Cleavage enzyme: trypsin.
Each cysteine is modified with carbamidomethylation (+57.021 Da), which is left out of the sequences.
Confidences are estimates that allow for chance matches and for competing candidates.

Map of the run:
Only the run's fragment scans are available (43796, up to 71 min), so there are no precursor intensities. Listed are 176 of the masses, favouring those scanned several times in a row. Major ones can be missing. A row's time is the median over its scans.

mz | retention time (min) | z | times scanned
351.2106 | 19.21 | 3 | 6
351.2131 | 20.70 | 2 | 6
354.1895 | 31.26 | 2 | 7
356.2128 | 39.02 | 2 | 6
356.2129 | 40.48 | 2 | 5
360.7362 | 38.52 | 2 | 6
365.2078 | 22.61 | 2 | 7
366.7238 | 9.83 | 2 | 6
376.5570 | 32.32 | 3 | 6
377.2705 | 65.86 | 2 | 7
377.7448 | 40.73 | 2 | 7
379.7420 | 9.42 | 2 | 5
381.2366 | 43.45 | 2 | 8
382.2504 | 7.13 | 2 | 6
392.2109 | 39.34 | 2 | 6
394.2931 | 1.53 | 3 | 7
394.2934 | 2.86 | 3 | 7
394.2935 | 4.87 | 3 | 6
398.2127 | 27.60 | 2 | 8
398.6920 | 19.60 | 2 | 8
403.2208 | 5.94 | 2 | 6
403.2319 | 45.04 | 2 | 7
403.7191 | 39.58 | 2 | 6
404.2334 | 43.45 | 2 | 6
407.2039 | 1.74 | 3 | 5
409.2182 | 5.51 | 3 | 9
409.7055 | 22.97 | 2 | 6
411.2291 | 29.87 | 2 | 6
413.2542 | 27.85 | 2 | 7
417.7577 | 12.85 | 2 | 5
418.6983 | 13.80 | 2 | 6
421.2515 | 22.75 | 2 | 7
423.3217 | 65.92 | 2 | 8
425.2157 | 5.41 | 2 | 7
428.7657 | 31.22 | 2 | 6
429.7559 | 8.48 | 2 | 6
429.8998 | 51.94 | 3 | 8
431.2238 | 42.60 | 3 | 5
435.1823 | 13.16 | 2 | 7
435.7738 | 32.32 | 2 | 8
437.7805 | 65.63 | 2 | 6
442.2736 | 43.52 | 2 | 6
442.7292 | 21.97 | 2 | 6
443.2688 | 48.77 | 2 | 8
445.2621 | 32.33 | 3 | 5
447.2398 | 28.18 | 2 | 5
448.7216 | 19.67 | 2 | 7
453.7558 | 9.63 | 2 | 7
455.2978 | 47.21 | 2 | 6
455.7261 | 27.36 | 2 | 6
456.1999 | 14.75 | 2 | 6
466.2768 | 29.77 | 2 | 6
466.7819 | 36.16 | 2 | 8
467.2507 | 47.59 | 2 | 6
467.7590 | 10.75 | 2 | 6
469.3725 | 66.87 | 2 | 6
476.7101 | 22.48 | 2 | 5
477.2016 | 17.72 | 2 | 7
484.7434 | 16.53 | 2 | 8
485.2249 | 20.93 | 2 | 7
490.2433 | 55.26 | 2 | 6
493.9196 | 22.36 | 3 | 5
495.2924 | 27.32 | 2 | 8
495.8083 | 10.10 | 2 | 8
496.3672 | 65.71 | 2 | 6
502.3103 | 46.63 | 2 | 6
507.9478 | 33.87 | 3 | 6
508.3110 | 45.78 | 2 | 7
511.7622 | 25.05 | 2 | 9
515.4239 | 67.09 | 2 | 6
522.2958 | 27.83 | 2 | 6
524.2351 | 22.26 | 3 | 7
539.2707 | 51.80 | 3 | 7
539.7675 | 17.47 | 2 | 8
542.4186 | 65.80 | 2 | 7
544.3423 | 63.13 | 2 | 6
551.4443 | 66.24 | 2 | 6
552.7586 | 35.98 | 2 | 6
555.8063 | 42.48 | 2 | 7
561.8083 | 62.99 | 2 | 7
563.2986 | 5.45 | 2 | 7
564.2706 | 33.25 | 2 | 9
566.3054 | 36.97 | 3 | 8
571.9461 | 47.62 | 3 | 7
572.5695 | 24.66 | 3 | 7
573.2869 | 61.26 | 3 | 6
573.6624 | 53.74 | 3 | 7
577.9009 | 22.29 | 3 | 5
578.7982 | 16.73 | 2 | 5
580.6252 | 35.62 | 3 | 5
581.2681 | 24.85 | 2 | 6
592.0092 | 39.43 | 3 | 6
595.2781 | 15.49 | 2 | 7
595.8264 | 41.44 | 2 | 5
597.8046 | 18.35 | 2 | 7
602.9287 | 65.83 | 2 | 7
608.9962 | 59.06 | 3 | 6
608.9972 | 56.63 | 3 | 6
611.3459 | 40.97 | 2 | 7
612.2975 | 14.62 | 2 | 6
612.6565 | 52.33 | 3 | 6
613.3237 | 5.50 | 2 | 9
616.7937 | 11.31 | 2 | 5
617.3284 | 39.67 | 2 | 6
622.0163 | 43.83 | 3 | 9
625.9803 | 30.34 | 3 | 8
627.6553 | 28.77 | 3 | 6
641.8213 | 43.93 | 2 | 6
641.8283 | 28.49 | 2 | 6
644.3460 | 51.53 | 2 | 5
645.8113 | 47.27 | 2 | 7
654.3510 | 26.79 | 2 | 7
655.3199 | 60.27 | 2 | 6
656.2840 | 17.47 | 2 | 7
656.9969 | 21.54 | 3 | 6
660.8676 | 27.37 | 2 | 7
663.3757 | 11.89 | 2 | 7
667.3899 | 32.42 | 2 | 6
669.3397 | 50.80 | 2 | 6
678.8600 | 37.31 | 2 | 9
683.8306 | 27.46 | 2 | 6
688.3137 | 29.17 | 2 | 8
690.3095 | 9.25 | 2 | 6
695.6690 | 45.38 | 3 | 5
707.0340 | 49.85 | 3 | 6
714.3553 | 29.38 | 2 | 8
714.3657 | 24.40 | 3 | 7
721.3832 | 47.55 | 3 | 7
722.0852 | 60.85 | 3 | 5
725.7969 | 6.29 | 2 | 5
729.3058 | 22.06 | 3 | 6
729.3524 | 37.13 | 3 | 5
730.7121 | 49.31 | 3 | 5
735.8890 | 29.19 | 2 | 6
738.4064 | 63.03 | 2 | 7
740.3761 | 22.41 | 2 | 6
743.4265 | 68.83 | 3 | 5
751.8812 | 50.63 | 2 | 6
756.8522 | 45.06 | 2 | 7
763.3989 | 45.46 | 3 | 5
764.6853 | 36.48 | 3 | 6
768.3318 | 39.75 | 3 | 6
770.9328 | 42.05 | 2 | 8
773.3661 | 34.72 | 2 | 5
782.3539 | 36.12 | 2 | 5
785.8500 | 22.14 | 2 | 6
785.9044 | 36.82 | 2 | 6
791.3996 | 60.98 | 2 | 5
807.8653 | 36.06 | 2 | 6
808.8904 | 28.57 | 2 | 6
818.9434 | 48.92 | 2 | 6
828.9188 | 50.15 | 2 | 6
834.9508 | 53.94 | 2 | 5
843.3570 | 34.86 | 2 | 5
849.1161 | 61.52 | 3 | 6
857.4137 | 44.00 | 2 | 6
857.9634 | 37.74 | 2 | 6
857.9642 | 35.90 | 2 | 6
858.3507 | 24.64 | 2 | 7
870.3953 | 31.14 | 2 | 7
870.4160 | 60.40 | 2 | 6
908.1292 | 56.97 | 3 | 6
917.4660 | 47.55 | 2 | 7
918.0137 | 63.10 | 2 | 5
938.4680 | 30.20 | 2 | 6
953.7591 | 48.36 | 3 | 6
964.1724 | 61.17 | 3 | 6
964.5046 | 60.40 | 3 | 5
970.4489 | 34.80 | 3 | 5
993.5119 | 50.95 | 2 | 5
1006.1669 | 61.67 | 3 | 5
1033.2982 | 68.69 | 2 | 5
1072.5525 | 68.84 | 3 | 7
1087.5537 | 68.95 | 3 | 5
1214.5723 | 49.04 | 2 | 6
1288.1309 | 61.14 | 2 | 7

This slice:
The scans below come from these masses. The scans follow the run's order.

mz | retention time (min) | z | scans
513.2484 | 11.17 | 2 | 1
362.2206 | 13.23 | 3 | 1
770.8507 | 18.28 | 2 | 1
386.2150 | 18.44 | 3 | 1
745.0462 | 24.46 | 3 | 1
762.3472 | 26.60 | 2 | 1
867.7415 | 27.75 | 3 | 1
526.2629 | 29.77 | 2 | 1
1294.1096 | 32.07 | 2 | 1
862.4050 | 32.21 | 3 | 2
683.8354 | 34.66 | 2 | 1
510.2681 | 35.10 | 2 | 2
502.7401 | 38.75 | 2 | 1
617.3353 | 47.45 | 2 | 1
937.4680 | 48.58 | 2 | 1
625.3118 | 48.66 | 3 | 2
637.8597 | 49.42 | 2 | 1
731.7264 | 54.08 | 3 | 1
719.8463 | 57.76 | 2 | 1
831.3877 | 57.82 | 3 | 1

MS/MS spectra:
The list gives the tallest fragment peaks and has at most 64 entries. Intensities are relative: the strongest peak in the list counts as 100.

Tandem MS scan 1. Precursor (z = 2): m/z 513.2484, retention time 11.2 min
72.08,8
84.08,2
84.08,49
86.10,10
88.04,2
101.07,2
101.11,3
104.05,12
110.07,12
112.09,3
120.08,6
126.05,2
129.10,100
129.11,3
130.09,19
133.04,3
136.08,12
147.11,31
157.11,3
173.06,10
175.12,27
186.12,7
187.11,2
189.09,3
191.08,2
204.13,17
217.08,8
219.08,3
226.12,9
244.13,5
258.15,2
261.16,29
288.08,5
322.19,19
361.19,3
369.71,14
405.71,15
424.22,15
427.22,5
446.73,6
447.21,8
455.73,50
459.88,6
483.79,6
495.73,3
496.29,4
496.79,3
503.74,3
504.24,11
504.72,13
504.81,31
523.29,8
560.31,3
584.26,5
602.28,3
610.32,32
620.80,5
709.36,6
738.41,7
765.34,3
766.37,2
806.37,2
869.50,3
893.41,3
Matched peaks:
m/z 147.11: y1 +K
m/z 204.13: y2 +G
m/z 261.16: y3 +G
m/z 424.22: y4 +Y
m/z 523.29: y5 +V
m/z 610.32: y6 +S
m/z 738.41: y7 +K
m/z 369.71: y7(2+)
m/z 427.22: y8(2+) +D
m/z 455.73: y9(2+) +G
m/z 173.06: b2 +DG
m/z 288.08: b3 +D
m/z 602.28: b6 +KSV
m/z 765.34: b7 +Y
m/z 129.10: y1-H2O
m/z 130.09: y1-NH3
m/z 186.12: y2-H2O
m/z 187.11: y2-NH3
m/z 244.13: y3-NH3
m/z 361.19: y7-NH3(2+)
m/z 446.73: y9-H2O(2+)
m/z 584.26: b6-H2O
m/z 88.04: a1
m/z 504.24: p-H2O(2+)
m/z 72.08: immonium V
m/z 84.08: immonium K-NH3
m/z 101.11: immonium K
m/z 136.08: immonium Y
First choice: DGDKSVYGGK
Assignment confidence: 0.99

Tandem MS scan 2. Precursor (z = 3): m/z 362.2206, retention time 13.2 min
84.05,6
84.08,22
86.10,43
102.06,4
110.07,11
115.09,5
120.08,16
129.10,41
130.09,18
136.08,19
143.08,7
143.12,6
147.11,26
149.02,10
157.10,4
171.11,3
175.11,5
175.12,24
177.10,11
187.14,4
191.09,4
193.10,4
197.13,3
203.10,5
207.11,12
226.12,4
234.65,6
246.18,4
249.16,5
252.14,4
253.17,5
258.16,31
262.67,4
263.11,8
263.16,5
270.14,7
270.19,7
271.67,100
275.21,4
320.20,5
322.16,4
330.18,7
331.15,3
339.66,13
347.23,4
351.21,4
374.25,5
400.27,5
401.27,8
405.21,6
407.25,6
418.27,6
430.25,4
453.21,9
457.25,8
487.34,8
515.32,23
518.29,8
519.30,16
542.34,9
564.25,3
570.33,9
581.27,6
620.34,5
Matched peaks:
m/z 147.11: y1 +K
m/z 246.18: y2 +V
m/z 347.23: y3 +T
m/z 418.27: y4 +A
m/z 515.32: y5 +P
m/z 258.16: y5(2+)
m/z 457.25: b4
m/z 570.33: b5 +I
m/z 129.10: y1-H2O
m/z 130.09: y1-NH3
m/z 249.16: y5-H2O(2+)
m/z 542.34: a5
m/z 252.14: internal-PAT-H2O
m/z 270.14: internal-PAT
m/z 84.08: immonium K-NH3
m/z 86.10: immonium L/I
First choice: RKDGIPATVK
Assignment confidence: 0.99

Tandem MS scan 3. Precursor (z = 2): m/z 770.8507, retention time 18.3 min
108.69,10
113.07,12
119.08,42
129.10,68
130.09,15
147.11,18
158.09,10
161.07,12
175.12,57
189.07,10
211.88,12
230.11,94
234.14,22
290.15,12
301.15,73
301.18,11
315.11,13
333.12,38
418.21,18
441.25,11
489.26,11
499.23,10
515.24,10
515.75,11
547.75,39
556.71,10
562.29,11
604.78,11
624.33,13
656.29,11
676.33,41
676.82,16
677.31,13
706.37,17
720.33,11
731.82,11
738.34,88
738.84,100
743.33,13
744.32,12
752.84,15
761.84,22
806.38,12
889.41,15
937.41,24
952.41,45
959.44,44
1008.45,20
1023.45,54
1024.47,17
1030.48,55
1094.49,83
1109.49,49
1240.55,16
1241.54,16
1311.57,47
Matched peaks:
m/z 175.12: y1 +R
m/z 290.15: y2 +D
m/z 562.29: y5 +GSK
m/z 676.33: y6 +N
m/z 952.41: y8 +M(ox)E
m/z 1023.45: y9 +A
m/z 1094.49: y10 +A
m/z 547.75: y10(2+)
m/z 189.07: b2 +GM
m/z 333.12: b4 +GS
m/z 515.75: y10-CH4SO(2+)
m/z 315.11: b4-H2O
m/z 499.23: b6-H2O
m/z 161.07: a2
m/z 761.84: p-NH3(2+)
First choice: GMGSIAAM(ox)ENGSKDR as its M+1 isotope
Assignment confidence: 0.99

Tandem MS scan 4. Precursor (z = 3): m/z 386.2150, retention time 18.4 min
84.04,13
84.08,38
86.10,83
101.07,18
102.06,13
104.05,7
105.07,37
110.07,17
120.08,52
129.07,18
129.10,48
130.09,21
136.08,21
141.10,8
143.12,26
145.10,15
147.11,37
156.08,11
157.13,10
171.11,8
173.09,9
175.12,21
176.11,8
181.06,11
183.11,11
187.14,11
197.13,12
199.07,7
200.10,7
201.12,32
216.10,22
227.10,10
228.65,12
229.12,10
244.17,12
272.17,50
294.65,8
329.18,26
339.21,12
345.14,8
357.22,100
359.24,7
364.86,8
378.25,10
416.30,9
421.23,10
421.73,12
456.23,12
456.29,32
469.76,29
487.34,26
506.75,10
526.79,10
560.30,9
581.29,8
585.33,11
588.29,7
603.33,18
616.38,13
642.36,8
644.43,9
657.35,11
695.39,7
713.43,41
Matched peaks:
m/z 147.11: y1 +K
m/z 416.30: y3 +IR
m/z 487.34: y4 +A
m/z 244.17: y4(2+)
m/z 616.38: y5 +E
m/z 713.43: y6 +P
m/z 357.22: y6(2+)
m/z 216.10: b2 +SQ
m/z 345.14: b3 +E
m/z 129.10: y1-H2O
m/z 130.09: y1-NH3
m/z 526.79: y9-NH3(2+)
m/z 199.07: b2-NH3
m/z 84.04: immonium E-H2O
m/z 84.08: immonium K-NH3
m/z 86.10: immonium L/I
m/z 101.07: immonium Q
m/z 102.06: immonium E
First choice: SQEVPEAIRK
Assignment confidence: 0.99

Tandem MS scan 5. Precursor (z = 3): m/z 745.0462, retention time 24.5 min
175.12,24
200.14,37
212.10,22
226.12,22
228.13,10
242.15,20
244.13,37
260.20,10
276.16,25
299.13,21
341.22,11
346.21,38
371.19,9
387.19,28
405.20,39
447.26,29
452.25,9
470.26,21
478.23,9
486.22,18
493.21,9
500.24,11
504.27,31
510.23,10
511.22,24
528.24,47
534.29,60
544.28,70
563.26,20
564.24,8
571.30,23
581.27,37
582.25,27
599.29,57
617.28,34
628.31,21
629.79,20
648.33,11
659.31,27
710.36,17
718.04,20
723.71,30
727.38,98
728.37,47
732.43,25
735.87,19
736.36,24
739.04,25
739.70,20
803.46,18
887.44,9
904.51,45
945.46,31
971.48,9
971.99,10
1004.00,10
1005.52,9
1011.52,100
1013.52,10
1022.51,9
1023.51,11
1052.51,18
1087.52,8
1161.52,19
Matched peaks:
m/z 732.43: y7
m/z 803.46: y8 +A
m/z 904.51: y9 +T
m/z 228.13: b2 +NL
m/z 887.44: b7
m/z 1087.52: b9 +AE
m/z 629.79: b11(2+) +NG
m/z 371.19: b6-NH3(2+)
m/z 1023.51: b9-CH4SO
m/z 200.14: a2
m/z 723.71: p-CH4SO(3+)
m/z 739.04: p-H2O(3+)
First choice: NLQM(ox)RVEAENGATAGKTDLAK
Assignment confidence: 0.90

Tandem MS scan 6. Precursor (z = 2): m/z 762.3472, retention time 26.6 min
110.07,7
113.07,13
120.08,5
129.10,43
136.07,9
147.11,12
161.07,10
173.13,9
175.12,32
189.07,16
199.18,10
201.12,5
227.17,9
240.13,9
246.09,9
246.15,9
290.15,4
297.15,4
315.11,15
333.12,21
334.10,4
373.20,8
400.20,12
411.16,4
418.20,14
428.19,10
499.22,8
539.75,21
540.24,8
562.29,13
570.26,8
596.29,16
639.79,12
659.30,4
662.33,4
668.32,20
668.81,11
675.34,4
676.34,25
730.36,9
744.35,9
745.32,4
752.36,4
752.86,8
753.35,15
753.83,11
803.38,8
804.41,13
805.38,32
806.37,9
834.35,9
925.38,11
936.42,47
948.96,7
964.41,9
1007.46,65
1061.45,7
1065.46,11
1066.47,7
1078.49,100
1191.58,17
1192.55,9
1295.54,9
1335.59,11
Matched peaks:
m/z 175.12: y1 +R
m/z 290.15: y2 +D
m/z 676.34: y6
m/z 805.38: y7 +E
m/z 936.42: y8 +M
m/z 1007.46: y9 +A
m/z 1078.49: y10 +A
m/z 539.75: y10(2+)
m/z 1191.58: y11 +I
m/z 596.29: y11(2+)
m/z 668.32: y13(2+) +GS
m/z 189.07: b2 +GM
m/z 246.09: b3 +G
m/z 333.12: b4 +S
m/z 659.30: y6-NH3
m/z 315.11: b4-H2O
m/z 161.07: a2
m/z 753.35: p-H2O(2+)
m/z 753.83: p-NH3(2+)
m/z 173.13: internal-SI-CO
m/z 201.12: internal-SI
First choice: GMGSIAAMENGSKDR
Assignment confidence: 0.99

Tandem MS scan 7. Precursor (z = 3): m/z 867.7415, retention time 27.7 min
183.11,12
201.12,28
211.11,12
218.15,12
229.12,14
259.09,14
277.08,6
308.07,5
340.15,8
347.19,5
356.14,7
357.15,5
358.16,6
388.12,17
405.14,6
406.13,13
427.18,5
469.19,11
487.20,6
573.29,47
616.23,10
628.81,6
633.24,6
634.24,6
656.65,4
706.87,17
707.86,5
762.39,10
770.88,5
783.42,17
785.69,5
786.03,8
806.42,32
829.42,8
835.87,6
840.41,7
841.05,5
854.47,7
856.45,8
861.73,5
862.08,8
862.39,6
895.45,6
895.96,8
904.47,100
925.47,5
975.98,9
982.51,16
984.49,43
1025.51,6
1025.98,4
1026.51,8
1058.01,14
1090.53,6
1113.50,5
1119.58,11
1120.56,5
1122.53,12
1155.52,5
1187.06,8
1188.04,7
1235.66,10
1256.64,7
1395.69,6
Matched peaks:
m/z 218.15: y2 +AK
m/z 347.19: y3 +E
m/z 573.29: y5 +PE
m/z 783.42: y7 +PI
m/z 854.47: y8 +A
m/z 982.51: y10 +GA
m/z 1119.58: y11 +H
m/z 1256.64: y12 +H
m/z 706.87: y14(2+) +GV
m/z 806.42: y16(2+) +AQ
m/z 904.47: y18(2+) +PV
m/z 984.49: y19(2+) +C
m/z 1058.01: y20(2+) +M(ox)
m/z 1122.53: y21(2+) +E
m/z 1187.06: y22(2+) +E
m/z 229.12: b2 +EV
m/z 358.16: b3 +E
m/z 487.20: b4 +E
m/z 634.24: b5 +M(ox)
m/z 1395.69: y14-NH3
m/z 762.39: y15-NH3(2+)
m/z 895.96: y18-NH3(2+)
m/z 975.98: y19-NH3(2+)
m/z 1090.53: y21-CH4SO(2+)
m/z 211.11: b2-H2O
m/z 340.15: b3-H2O
m/z 469.19: b4-H2O
m/z 616.23: b5-H2O
m/z 201.12: a2
m/z 861.73: p-H2O(3+)
m/z 259.09: internal-EE
m/z 277.08: internal-EM(ox)
m/z 356.14: internal-PEE
m/z 388.12: internal-EEM(ox)-H2O
m/z 406.13: internal-EEM(ox)
First choice: EVEEM(ox)CPVAQGVHHGAAPIPEEAK
Assignment confidence: 0.99

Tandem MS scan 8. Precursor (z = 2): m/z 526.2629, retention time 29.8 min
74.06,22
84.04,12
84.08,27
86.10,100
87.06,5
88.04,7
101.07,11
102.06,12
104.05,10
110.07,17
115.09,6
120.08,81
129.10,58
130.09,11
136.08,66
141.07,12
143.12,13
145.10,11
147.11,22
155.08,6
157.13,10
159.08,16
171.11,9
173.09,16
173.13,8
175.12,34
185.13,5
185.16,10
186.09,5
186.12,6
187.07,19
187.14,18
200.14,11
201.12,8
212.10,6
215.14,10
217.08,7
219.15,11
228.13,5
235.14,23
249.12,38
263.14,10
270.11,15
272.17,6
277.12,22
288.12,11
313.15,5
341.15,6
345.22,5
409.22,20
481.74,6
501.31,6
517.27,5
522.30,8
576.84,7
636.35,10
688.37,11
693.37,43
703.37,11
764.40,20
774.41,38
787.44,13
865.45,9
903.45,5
Matched peaks:
m/z 175.12: y1 +R
m/z 501.31: y4 +NIV
m/z 703.37: y6 +SD
m/z 774.41: y7 +A
m/z 903.45: y8 +E
m/z 277.12: b2 +FE
m/z 249.12: a2
m/z 270.11: internal-EAS-H2O
m/z 288.12: internal-EAS
m/z 84.04: immonium E-H2O
m/z 86.10: immonium L/I
m/z 87.06: immonium N
m/z 88.04: immonium D
m/z 102.06: immonium E
m/z 120.08: immonium F
First choice: FEASDNIVR as its M+1 isotope
Assignment confidence: 0.75
Could also be: anything else, 0.25

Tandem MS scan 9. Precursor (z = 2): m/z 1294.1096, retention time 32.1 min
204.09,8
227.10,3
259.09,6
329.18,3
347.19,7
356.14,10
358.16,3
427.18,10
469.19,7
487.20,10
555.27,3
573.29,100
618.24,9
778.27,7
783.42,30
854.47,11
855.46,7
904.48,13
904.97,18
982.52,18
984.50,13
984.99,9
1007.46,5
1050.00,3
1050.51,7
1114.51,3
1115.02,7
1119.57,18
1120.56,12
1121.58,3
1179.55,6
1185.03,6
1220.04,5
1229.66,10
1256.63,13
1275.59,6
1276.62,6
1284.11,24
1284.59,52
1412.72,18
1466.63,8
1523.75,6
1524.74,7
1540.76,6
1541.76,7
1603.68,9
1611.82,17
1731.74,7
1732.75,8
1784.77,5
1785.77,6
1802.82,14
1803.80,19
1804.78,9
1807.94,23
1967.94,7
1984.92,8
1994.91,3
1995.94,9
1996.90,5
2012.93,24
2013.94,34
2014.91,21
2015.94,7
Matched peaks:
m/z 347.19: y3 +EAK
m/z 573.29: y5 +PE
m/z 783.42: y7 +PI
m/z 854.47: y8 +A
m/z 982.52: y10 +GA
m/z 1119.57: y11 +H
m/z 1256.63: y12 +H
m/z 1412.72: y14 +GV
m/z 1540.76: y15 +Q
m/z 1611.82: y16 +A
m/z 1807.94: y18 +PV
m/z 904.48: y18(2+)
m/z 984.50: y19(2+) +C
m/z 1050.00: y20(2+) +M
m/z 358.16: b3 +EVE
m/z 487.20: b4 +E
m/z 618.24: b5 +M
m/z 778.27: b6 +C
m/z 1466.63: b13
m/z 1603.68: b14 +H
m/z 1731.74: b16 +GA
m/z 2012.93: b19 +API
m/z 1220.04: b23(2+)
m/z 329.18: y3-H2O
m/z 555.27: y5-H2O
m/z 1523.75: y15-NH3
m/z 469.19: b4-H2O
m/z 1784.77: b17-H2O
m/z 1785.77: b17-NH3
m/z 1994.91: b19-H2O
m/z 1284.11: p-H2O(2+)
m/z 1284.59: p-NH3(2+)
m/z 227.10: internal-PE
m/z 259.09: internal-EE
m/z 356.14: internal-PEE
m/z 427.18: internal-PEEA
m/z 904.97: y18(2+) iso1
m/z 1050.51: y20(2+) iso1
m/z 1524.74: y15-NH3 iso1
m/z 1541.76: y15 iso1
m/z 1732.75: b16 iso1
m/z 2013.94: b19 iso1
First choice: EVEEMCPVAQGVHHGAAPIPEEAK as its M+2 isotope
Assignment confidence: 0.99

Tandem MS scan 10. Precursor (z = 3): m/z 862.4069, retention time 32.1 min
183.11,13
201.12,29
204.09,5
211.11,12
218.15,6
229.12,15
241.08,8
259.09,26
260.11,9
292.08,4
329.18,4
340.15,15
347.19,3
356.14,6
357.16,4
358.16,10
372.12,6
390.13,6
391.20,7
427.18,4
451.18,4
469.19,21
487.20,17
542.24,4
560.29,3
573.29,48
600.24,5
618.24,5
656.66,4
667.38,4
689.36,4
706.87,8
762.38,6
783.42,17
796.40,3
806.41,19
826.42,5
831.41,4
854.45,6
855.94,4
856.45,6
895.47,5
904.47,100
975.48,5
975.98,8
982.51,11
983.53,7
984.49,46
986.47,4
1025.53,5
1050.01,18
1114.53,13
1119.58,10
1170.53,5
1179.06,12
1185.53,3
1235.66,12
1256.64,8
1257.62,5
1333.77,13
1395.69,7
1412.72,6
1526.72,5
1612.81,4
Relative to scan 7, this peptide measures about 16.00 Da lighter. The peaks in common include that scan's y8, y10, y11, y12, y14(2+), y16(2+), y18(2+) and y19(2+). Moved by the same mass, divided by the ion's charge: scan 7's b5 to 618.24, y20(2+) to 1050.01, y21(2+) to 1114.53, y22(2+) to 1179.06.
Matched peaks:
m/z 218.15: y2 +AK
m/z 347.19: y3 +E
m/z 573.29: y5 +PE
m/z 783.42: y7 +PI
m/z 854.45: y8 +A
m/z 982.51: y10 +GA
m/z 1119.58: y11 +H
m/z 560.29: y11(2+)
m/z 1256.64: y12 +H
m/z 1412.72: y14 +GV
m/z 706.87: y14(2+)
m/z 806.41: y16(2+) +AQ
m/z 855.94: y17(2+) +V
m/z 904.47: y18(2+) +P
m/z 984.49: y19(2+) +C
m/z 1050.01: y20(2+) +M
m/z 1114.53: y21(2+) +E
m/z 1179.06: y22(2+) +E
m/z 229.12: b2 +EV
m/z 358.16: b3 +E
m/z 487.20: b4 +E
m/z 618.24: b5 +M
m/z 329.18: y3-H2O
m/z 1395.69: y14-NH3
m/z 762.38: y15-NH3(2+)
m/z 895.47: y18-H2O(2+)
m/z 975.48: y19-H2O(2+)
m/z 975.98: y19-NH3(2+)
m/z 1170.53: y22-NH3(2+)
m/z 211.11: b2-H2O
m/z 340.15: b3-H2O
m/z 469.19: b4-H2O
m/z 600.24: b5-H2O
m/z 201.12: a2
m/z 241.08: internal-EE-H2O
m/z 259.09: internal-EE
m/z 292.08: internal-MC
m/z 356.14: internal-PEE
m/z 357.16: internal-CPV
m/z 372.12: internal-EEM-H2O
m/z 390.13: internal-EEM
m/z 427.18: internal-PEEA
m/z 856.45: y17(2+) iso1
First choice: EVEEMCPVAQGVHHGAAPIPEEAK
Assignment confidence: 0.99

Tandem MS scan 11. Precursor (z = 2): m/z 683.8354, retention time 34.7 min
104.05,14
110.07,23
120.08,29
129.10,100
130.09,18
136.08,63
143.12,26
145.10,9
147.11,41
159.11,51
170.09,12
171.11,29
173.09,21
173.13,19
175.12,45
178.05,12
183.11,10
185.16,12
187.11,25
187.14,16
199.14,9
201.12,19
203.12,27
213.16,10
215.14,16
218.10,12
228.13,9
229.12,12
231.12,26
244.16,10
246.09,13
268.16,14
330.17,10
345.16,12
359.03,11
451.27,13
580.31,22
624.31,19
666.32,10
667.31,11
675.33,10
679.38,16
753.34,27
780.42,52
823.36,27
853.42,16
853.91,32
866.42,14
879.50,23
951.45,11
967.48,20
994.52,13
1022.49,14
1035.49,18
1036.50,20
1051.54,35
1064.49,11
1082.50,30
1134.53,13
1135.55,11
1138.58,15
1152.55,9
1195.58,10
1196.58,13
Matched peaks:
m/z 175.12: y1 +R
m/z 451.27: y3 +YI
m/z 580.31: y4 +E
m/z 679.38: y5 +V
m/z 780.42: y6 +T
m/z 879.50: y7 +V
m/z 994.52: y8 +D
m/z 1051.54: y9 +G
m/z 1138.58: y10 +S
m/z 1195.58: y11 +G
m/z 675.33: p-NH3(2+)
m/z 330.17: internal-TVE
m/z 136.08: immonium Y
m/z 1196.58: y11 iso1
First choice: GGGGSGDVTVEYIR
Assignment confidence: 0.99

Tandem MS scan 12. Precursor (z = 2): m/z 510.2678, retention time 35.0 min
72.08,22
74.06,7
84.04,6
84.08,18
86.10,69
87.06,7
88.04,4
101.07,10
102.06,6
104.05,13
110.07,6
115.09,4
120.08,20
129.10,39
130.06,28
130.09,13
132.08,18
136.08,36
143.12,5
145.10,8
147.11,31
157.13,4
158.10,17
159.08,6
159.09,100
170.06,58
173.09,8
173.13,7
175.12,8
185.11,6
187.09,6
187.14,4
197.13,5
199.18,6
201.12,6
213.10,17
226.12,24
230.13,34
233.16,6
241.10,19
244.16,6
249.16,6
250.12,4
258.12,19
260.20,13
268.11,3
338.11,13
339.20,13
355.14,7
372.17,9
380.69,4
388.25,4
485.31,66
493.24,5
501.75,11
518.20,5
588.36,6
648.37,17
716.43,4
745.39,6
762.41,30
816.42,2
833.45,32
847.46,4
Matched peaks:
m/z 147.11: y1 +K
m/z 260.20: y2 +I
m/z 388.25: y3 +Q
m/z 485.31: y4 +P
m/z 648.37: y5 +Y
m/z 762.41: y6 +N
m/z 833.45: y7 +A
m/z 258.12: b2 +WA
m/z 372.17: b3 +N
m/z 129.10: y1-H2O
m/z 130.09: y1-NH3
m/z 745.39: y6-NH3
m/z 816.42: y7-NH3
m/z 355.14: b3-NH3
m/z 518.20: b4-NH3
m/z 230.13: a2
m/z 501.75: p-NH3(2+)
m/z 226.12: internal-PQ
m/z 339.20: internal-PQI
m/z 84.04: immonium Q-NH3
m/z 84.08: immonium K-NH3
m/z 86.10: immonium L/I
m/z 87.06: immonium N
m/z 101.07: immonium Q
m/z 136.08: immonium Y
m/z 159.09: immonium W
First choice: WANYPQIK
Assignment confidence: 0.99

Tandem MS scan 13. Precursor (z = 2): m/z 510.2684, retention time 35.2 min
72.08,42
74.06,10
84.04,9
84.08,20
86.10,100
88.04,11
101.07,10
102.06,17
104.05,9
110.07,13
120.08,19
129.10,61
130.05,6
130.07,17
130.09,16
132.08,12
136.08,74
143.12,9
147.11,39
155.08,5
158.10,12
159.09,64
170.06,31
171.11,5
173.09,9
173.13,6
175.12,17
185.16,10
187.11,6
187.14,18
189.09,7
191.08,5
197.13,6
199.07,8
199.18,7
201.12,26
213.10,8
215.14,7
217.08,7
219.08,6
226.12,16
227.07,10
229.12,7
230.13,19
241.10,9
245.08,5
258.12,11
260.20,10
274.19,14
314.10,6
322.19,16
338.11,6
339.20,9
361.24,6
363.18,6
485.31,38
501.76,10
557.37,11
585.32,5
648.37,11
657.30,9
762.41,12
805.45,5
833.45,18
The same precursor as scan 12 and at about the same time. Recurring here: scan 12's b2, y1, y2, y4, y5, y6 and y7.
Matched peaks:
m/z 147.11: y1 +K
m/z 260.20: y2 +I
m/z 485.31: y4 +PQ
m/z 648.37: y5 +Y
m/z 762.41: y6 +N
m/z 833.45: y7 +A
m/z 258.12: b2 +WA
m/z 129.10: y1-H2O
m/z 130.09: y1-NH3
m/z 230.13: a2
m/z 501.76: p-NH3(2+)
m/z 226.12: internal-PQ
m/z 339.20: internal-PQI
m/z 84.04: immonium Q-NH3
m/z 84.08: immonium K-NH3
m/z 86.10: immonium L/I
m/z 101.07: immonium Q
m/z 136.08: immonium Y
m/z 159.09: immonium W
First choice: WANYPQIK
Assignment confidence: 0.99

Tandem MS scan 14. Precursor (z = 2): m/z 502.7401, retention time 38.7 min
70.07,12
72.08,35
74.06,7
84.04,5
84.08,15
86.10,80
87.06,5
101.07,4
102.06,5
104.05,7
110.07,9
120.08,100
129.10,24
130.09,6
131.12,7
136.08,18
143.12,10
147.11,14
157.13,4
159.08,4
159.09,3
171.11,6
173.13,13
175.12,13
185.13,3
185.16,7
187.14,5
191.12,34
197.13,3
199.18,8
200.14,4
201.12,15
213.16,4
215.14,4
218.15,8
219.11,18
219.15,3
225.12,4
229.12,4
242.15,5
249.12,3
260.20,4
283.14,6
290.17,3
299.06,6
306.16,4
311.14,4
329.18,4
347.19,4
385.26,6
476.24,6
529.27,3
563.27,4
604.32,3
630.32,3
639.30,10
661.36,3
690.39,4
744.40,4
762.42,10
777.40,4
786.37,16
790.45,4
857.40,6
Matched peaks:
m/z 147.11: y1 +K
m/z 218.15: y2 +A
m/z 347.19: y3 +E
m/z 476.24: y4 +E
m/z 639.30: y5 +Y
m/z 786.37: y6 +F
m/z 857.40: y7 +A
m/z 219.11: b2 +FA
m/z 129.10: y1-H2O
m/z 130.09: y1-NH3
m/z 200.14: y2-H2O
m/z 201.12: y2-NH3
m/z 329.18: y3-H2O
m/z 191.12: a2
m/z 84.04: immonium E-H2O
m/z 84.08: immonium K-NH3
m/z 102.06: immonium E
m/z 120.08: immonium F
m/z 136.08: immonium Y
First choice: FAFYEEAK
Assignment confidence: 0.99

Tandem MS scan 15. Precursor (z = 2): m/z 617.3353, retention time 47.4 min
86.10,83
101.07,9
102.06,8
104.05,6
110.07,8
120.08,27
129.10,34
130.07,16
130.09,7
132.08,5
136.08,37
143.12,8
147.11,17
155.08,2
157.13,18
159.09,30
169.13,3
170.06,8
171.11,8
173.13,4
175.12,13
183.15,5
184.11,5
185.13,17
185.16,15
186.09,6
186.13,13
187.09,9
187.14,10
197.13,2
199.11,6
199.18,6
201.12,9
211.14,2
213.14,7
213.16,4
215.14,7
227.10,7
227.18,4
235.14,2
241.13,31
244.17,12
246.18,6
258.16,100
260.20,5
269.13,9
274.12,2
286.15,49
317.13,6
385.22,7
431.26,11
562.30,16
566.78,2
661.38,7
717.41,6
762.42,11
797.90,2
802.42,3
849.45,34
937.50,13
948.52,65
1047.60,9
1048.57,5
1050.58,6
Matched peaks:
m/z 147.11: y1 +K
m/z 246.18: y2 +V
m/z 431.26: y4 +GQ
m/z 562.30: y5 +M
m/z 661.38: y6 +V
m/z 762.42: y7 +T
m/z 849.45: y8 +S
m/z 948.52: y9 +V
m/z 1047.60: y10 +V
m/z 286.15: b2 +WV
m/z 385.22: b3 +V
m/z 129.10: y1-H2O
m/z 130.09: y1-NH3
m/z 258.16: a2
m/z 173.13: internal-TV-CO
m/z 186.09: internal-GQ
m/z 201.12: internal-TV
m/z 317.13: internal-MGQ
m/z 101.07: immonium Q
m/z 104.05: immonium M
m/z 159.09: immonium W
First choice: WVVSTVMGQVK
Assignment confidence: 0.99

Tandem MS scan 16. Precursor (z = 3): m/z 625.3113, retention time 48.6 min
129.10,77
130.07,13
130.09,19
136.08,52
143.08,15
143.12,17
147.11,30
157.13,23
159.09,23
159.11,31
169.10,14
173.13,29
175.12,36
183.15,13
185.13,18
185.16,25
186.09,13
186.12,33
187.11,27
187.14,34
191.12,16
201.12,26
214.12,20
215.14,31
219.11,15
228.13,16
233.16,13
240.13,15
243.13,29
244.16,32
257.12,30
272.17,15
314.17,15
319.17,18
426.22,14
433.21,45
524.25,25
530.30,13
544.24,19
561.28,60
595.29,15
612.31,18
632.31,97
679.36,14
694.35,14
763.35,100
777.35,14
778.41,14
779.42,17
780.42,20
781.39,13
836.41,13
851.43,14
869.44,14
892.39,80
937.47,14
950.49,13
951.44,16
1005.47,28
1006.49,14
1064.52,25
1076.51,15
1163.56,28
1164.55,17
Matched peaks:
m/z 175.12: y1 +R
m/z 319.17: y3 +SG
m/z 433.21: y4 +N
m/z 561.28: y5 +Q
m/z 632.31: y6 +A
m/z 763.35: y7 +M
m/z 892.39: y8 +E
m/z 1005.47: y9 +L
m/z 1076.51: y10 +A
m/z 1163.56: y11 +S
m/z 143.08: b2 +AA
m/z 257.12: b3 +N
m/z 612.31: b8
m/z 869.44: b11 +VSA
m/z 544.24: y5-NH3
m/z 524.25: b7-NH3
m/z 595.29: b8-NH3
m/z 694.35: b9-NH3
m/z 781.39: b10-NH3
m/z 851.43: b11-H2O
m/z 937.47: p(2+)
m/z 157.13: internal-AL-CO
m/z 159.11: internal-VS-CO
m/z 169.10: internal-VS-H2O
m/z 185.13: internal-AL
m/z 186.09: internal-AN
m/z 187.11: internal-VS
m/z 214.12: internal-GGV
m/z 215.14: internal-LE-CO
m/z 228.13: internal-GVA
m/z 243.13: internal-LE
m/z 314.17: internal-ALE
First choice: AANAGGVAVSALEMAQNSGR
Assignment confidence: 0.99

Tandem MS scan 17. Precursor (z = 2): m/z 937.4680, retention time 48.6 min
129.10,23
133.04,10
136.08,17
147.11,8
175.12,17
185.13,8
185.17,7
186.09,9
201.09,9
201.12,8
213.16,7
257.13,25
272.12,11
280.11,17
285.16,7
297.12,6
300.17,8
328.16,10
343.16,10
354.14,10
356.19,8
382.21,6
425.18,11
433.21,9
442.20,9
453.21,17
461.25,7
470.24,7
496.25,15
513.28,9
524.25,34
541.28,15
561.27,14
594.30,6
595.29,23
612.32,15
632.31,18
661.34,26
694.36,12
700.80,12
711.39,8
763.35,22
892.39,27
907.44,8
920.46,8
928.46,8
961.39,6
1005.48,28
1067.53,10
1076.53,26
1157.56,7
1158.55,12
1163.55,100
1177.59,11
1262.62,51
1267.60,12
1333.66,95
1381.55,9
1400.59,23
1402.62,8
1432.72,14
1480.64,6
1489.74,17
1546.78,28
The same neutral mass as scan 16, at another charge and at about the same time. Shared peaks include scan 16's y4, y5, y6, y7, y8, y9, y10 and y11.
Matched peaks:
m/z 175.12: y1 +R
m/z 433.21: y4 +NSG
m/z 561.27: y5 +Q
m/z 632.31: y6 +A
m/z 763.35: y7 +M
m/z 892.39: y8 +E
m/z 1005.48: y9 +L
m/z 1076.53: y10 +A
m/z 1163.55: y11 +S
m/z 1262.62: y12 +V
m/z 1333.66: y13 +A
m/z 1432.72: y14 +V
m/z 1489.74: y15 +G
m/z 1546.78: y16 +G
m/z 257.13: b3 +AAN
m/z 328.16: b4 +A
m/z 442.20: b6 +GG
m/z 541.28: b7 +V
m/z 612.32: b8 +A
m/z 711.39: b9 +V
m/z 425.18: b6-NH3
m/z 524.25: b7-NH3
m/z 594.30: b8-H2O
m/z 595.29: b8-NH3
m/z 694.36: b9-NH3
m/z 300.17: a4
m/z 513.28: a7
m/z 928.46: p-H2O(2+)
m/z 185.13: internal-AL
m/z 186.09: internal-AN
m/z 285.16: internal-AGGV
First choice: AANAGGVAVSALEMAQNSGR
Assignment confidence: 0.90

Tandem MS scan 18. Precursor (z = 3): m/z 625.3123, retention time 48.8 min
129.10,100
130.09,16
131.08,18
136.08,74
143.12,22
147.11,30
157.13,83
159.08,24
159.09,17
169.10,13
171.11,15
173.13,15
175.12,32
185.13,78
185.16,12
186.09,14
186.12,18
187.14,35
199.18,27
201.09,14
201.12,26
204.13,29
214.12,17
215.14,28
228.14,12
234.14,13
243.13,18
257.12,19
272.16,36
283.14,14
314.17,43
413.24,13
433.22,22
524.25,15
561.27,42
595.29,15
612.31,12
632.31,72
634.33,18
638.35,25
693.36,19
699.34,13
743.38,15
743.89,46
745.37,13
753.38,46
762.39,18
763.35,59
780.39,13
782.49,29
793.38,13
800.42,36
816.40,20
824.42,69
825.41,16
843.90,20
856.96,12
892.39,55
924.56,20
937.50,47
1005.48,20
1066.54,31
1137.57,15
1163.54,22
The same precursor as scan 16 and at about the same time. The peaks in common include scan 16's y1, y4, y5, y6, y7, y8, y9 and y11.
Matched peaks:
m/z 175.12: y1 +R
m/z 433.22: y4 +NSG
m/z 561.27: y5 +Q
m/z 632.31: y6 +A
m/z 763.35: y7 +M
m/z 892.39: y8 +E
m/z 1005.48: y9 +L
m/z 1163.54: y11 +SA
m/z 745.37: y15(2+)
m/z 257.12: b3 +AAN
m/z 612.31: b8
m/z 524.25: b7-NH3
m/z 595.29: b8-NH3
m/z 780.39: b10-H2O
m/z 186.09: internal-AGG
m/z 214.12: internal-GGV
m/z 228.14: internal-GVA
m/z 272.16: internal-SAL
m/z 314.17: internal-ALE
First choice: AANAGGVAVSALEMAQNSGR
Assignment confidence: 0.99

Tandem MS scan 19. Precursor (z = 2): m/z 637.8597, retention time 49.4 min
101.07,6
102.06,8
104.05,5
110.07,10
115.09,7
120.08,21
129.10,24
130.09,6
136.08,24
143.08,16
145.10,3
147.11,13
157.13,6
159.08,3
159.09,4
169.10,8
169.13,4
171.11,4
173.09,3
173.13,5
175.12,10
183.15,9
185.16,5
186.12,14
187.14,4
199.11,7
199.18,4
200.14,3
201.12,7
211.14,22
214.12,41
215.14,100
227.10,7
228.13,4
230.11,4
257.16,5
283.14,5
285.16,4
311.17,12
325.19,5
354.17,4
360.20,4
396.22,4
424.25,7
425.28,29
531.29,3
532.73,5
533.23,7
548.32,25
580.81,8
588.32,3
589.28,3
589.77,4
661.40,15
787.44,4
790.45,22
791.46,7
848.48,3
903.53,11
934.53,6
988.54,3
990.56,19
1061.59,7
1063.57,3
Matched peaks:
m/z 175.12: y1 +R
m/z 548.32: y4 +PLY
m/z 661.40: y5 +I
m/z 790.45: y6 +E
m/z 903.53: y7 +L
m/z 990.56: y8 +S
m/z 1061.59: y9 +A
m/z 143.08: b2 +AA
m/z 214.12: b3 +A
m/z 285.16: b4 +A
m/z 531.29: y4-NH3
m/z 354.17: b5-H2O
m/z 115.09: a2
m/z 186.12: a3
m/z 257.16: a4
m/z 230.11: internal-AAS
m/z 102.06: immonium E
m/z 136.08: immonium Y
First choice: AAAASLEIPLYR
Assignment confidence: 0.99

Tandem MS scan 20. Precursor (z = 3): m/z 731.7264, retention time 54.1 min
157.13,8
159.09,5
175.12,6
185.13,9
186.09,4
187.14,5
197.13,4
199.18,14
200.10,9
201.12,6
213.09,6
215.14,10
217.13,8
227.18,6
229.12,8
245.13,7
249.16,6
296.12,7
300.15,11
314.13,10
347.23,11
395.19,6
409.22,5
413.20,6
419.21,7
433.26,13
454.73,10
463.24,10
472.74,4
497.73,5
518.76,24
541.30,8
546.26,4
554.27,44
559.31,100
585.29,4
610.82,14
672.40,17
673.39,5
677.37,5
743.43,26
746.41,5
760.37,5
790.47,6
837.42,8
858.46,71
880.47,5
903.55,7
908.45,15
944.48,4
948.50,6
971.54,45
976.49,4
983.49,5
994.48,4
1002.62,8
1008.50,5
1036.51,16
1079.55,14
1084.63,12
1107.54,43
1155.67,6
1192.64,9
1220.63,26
Matched peaks:
m/z 347.23: y3 +TVK
m/z 559.31: y5 +PD
m/z 672.40: y6 +I
m/z 743.43: y7 +A
m/z 858.46: y8 +D
m/z 971.54: y9 +I
m/z 1084.63: y10 +L
m/z 1155.67: y11 +A
m/z 433.26: b3 +LYR
m/z 217.13: b3(2+)
m/z 837.42: b6 +PFC
m/z 419.21: b6(2+)
m/z 908.45: b7 +A
m/z 454.73: b7(2+)
m/z 1036.51: b8 +Q
m/z 518.76: b8(2+)
m/z 1107.54: b9 +A
m/z 554.27: b9(2+)
m/z 1220.63: b10 +L
m/z 610.82: b10(2+)
m/z 541.30: y5-H2O
m/z 249.16: a2
m/z 1079.55: a9
m/z 1192.64: a10
m/z 157.13: internal-AL-CO
m/z 185.13: internal-AL
m/z 199.18: internal-LI-CO
m/z 200.10: internal-AQ
m/z 201.12: internal-TV
m/z 213.09: internal-PD
m/z 227.18: internal-LI
m/z 229.12: internal-ID
m/z 245.13: internal-PF
m/z 296.12: internal-PDT-H2O
m/z 300.15: internal-IDA
m/z 314.13: internal-PDT
m/z 413.20: internal-PDTV
First choice: LYRPFCAQALIDAIPDTVK as its M+2 isotope
Assignment confidence: 0.90
Could also be: LYRPFCAQALIDAIPESVK as its M+2 isotope, 0.05
The evidence is split between these peptides.

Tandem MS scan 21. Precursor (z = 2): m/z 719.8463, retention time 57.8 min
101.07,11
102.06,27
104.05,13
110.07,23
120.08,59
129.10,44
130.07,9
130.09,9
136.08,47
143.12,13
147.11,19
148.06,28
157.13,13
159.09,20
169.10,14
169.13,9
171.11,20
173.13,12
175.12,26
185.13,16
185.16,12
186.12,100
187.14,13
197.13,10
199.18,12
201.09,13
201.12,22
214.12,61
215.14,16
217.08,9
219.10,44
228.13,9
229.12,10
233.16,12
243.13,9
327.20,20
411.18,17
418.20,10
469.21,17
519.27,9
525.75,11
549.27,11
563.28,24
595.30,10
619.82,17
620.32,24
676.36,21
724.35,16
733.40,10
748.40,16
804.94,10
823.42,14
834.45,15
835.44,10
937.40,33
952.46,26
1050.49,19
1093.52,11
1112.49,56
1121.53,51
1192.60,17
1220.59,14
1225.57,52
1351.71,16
Matched peaks:
m/z 148.06: y1 +E
m/z 219.10: y2 +A
m/z 724.35: y7
m/z 823.42: y8 +V
m/z 952.46: y9 +E
m/z 1112.49: y10 +C
m/z 1225.57: y11 +L
m/z 214.12: b2 +NV
m/z 327.20: b3 +L
m/z 937.40: b8
m/z 1050.49: b9 +I
m/z 1121.53: b10 +A
m/z 1220.59: b11 +V
m/z 201.09: y2-H2O
m/z 186.12: a2
m/z 1192.60: a11
m/z 143.12: internal-AV-CO
m/z 157.13: internal-AI-CO
m/z 171.11: internal-AV
m/z 185.13: internal-AI
m/z 201.12: internal-EV-CO
m/z 229.12: internal-EV
m/z 102.06: immonium E
First choice: NVLCEVEAIAVAE and a sodium ion in place of a proton (+21.982 Da), position not fixed by the fragments
Assignment confidence: 0.90

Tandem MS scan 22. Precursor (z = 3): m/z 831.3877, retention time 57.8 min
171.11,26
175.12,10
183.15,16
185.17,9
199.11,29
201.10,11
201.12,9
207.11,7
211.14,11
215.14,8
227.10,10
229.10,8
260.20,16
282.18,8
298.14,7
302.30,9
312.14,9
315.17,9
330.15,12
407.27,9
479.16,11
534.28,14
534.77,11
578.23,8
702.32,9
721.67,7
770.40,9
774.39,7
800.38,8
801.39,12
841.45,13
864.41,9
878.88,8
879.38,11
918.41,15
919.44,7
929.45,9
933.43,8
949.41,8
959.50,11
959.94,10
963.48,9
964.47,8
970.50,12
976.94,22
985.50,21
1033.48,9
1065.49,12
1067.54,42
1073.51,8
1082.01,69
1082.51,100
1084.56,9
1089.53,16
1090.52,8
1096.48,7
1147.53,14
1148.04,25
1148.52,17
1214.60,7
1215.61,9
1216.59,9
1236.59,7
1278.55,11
Matched peaks:
m/z 260.20: y2 +LK
m/z 407.27: y3 +F
m/z 770.40: y6 +YAE
m/z 841.45: y7 +A
m/z 970.50: y8 +E
m/z 1067.54: y9 +P
m/z 534.28: y9(2+)
m/z 1214.60: y10 +F
m/z 976.94: y16(2+)
m/z 1033.48: y17(2+) +I
m/z 1082.01: y18(2+) +P
m/z 721.67: y18(3+)
m/z 1147.53: y19(2+) +M
m/z 199.11: b2 +TP
m/z 330.15: b3 +M
m/z 1278.55: b11
m/z 1073.51: y18-NH3(2+)
m/z 312.14: b3-H2O
m/z 171.11: a2
m/z 282.18: internal-PIA
m/z 298.14: internal-PEA
m/z 1082.51: y18(2+) iso1
m/z 1148.04: y19(2+) iso1
m/z 1215.61: y10 iso1
First choice: TPMPIAQMEQEFPEAYAEFLK + a sodium ion in place of a proton (+21.982 Da) (site open)
Assignment confidence: 0.90

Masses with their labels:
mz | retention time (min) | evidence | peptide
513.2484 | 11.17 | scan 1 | DGDKSVYGGK
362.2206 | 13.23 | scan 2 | RKDGIPATVK
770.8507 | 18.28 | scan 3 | GMGSIAAM(ox)ENGSKDR as its M+1 isotope
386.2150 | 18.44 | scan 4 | SQEVPEAIRK
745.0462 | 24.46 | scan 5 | NLQM(ox)RVEAENGATAGKTDLAK
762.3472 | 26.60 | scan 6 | GMGSIAAMENGSKDR
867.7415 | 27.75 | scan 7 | EVEEM(ox)CPVAQGVHHGAAPIPEEAK
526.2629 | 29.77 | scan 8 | FEASDNIVR as its M+1 isotope (uncertain)
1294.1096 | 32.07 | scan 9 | EVEEMCPVAQGVHHGAAPIPEEAK as its M+2 isotope
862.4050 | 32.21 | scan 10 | EVEEMCPVAQGVHHGAAPIPEEAK
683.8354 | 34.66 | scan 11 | GGGGSGDVTVEYIR
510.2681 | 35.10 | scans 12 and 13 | WANYPQIK
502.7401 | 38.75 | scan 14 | FAFYEEAK
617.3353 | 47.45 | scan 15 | WVVSTVMGQVK
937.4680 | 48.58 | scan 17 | AANAGGVAVSALEMAQNSGR
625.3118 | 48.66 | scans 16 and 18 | AANAGGVAVSALEMAQNSGR
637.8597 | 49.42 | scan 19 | AAAASLEIPLYR
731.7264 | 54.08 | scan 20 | LYRPFCAQALIDAIPDTVK as its M+2 isotope
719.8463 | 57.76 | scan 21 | NVLCEVEAIAVAE + a sodium ion in place of a proton (+21.982 Da) (site open)
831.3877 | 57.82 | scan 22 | TPMPIAQMEQEFPEAYAEFLK plus a sodium ion in place of a proton (+21.982 Da), site not determined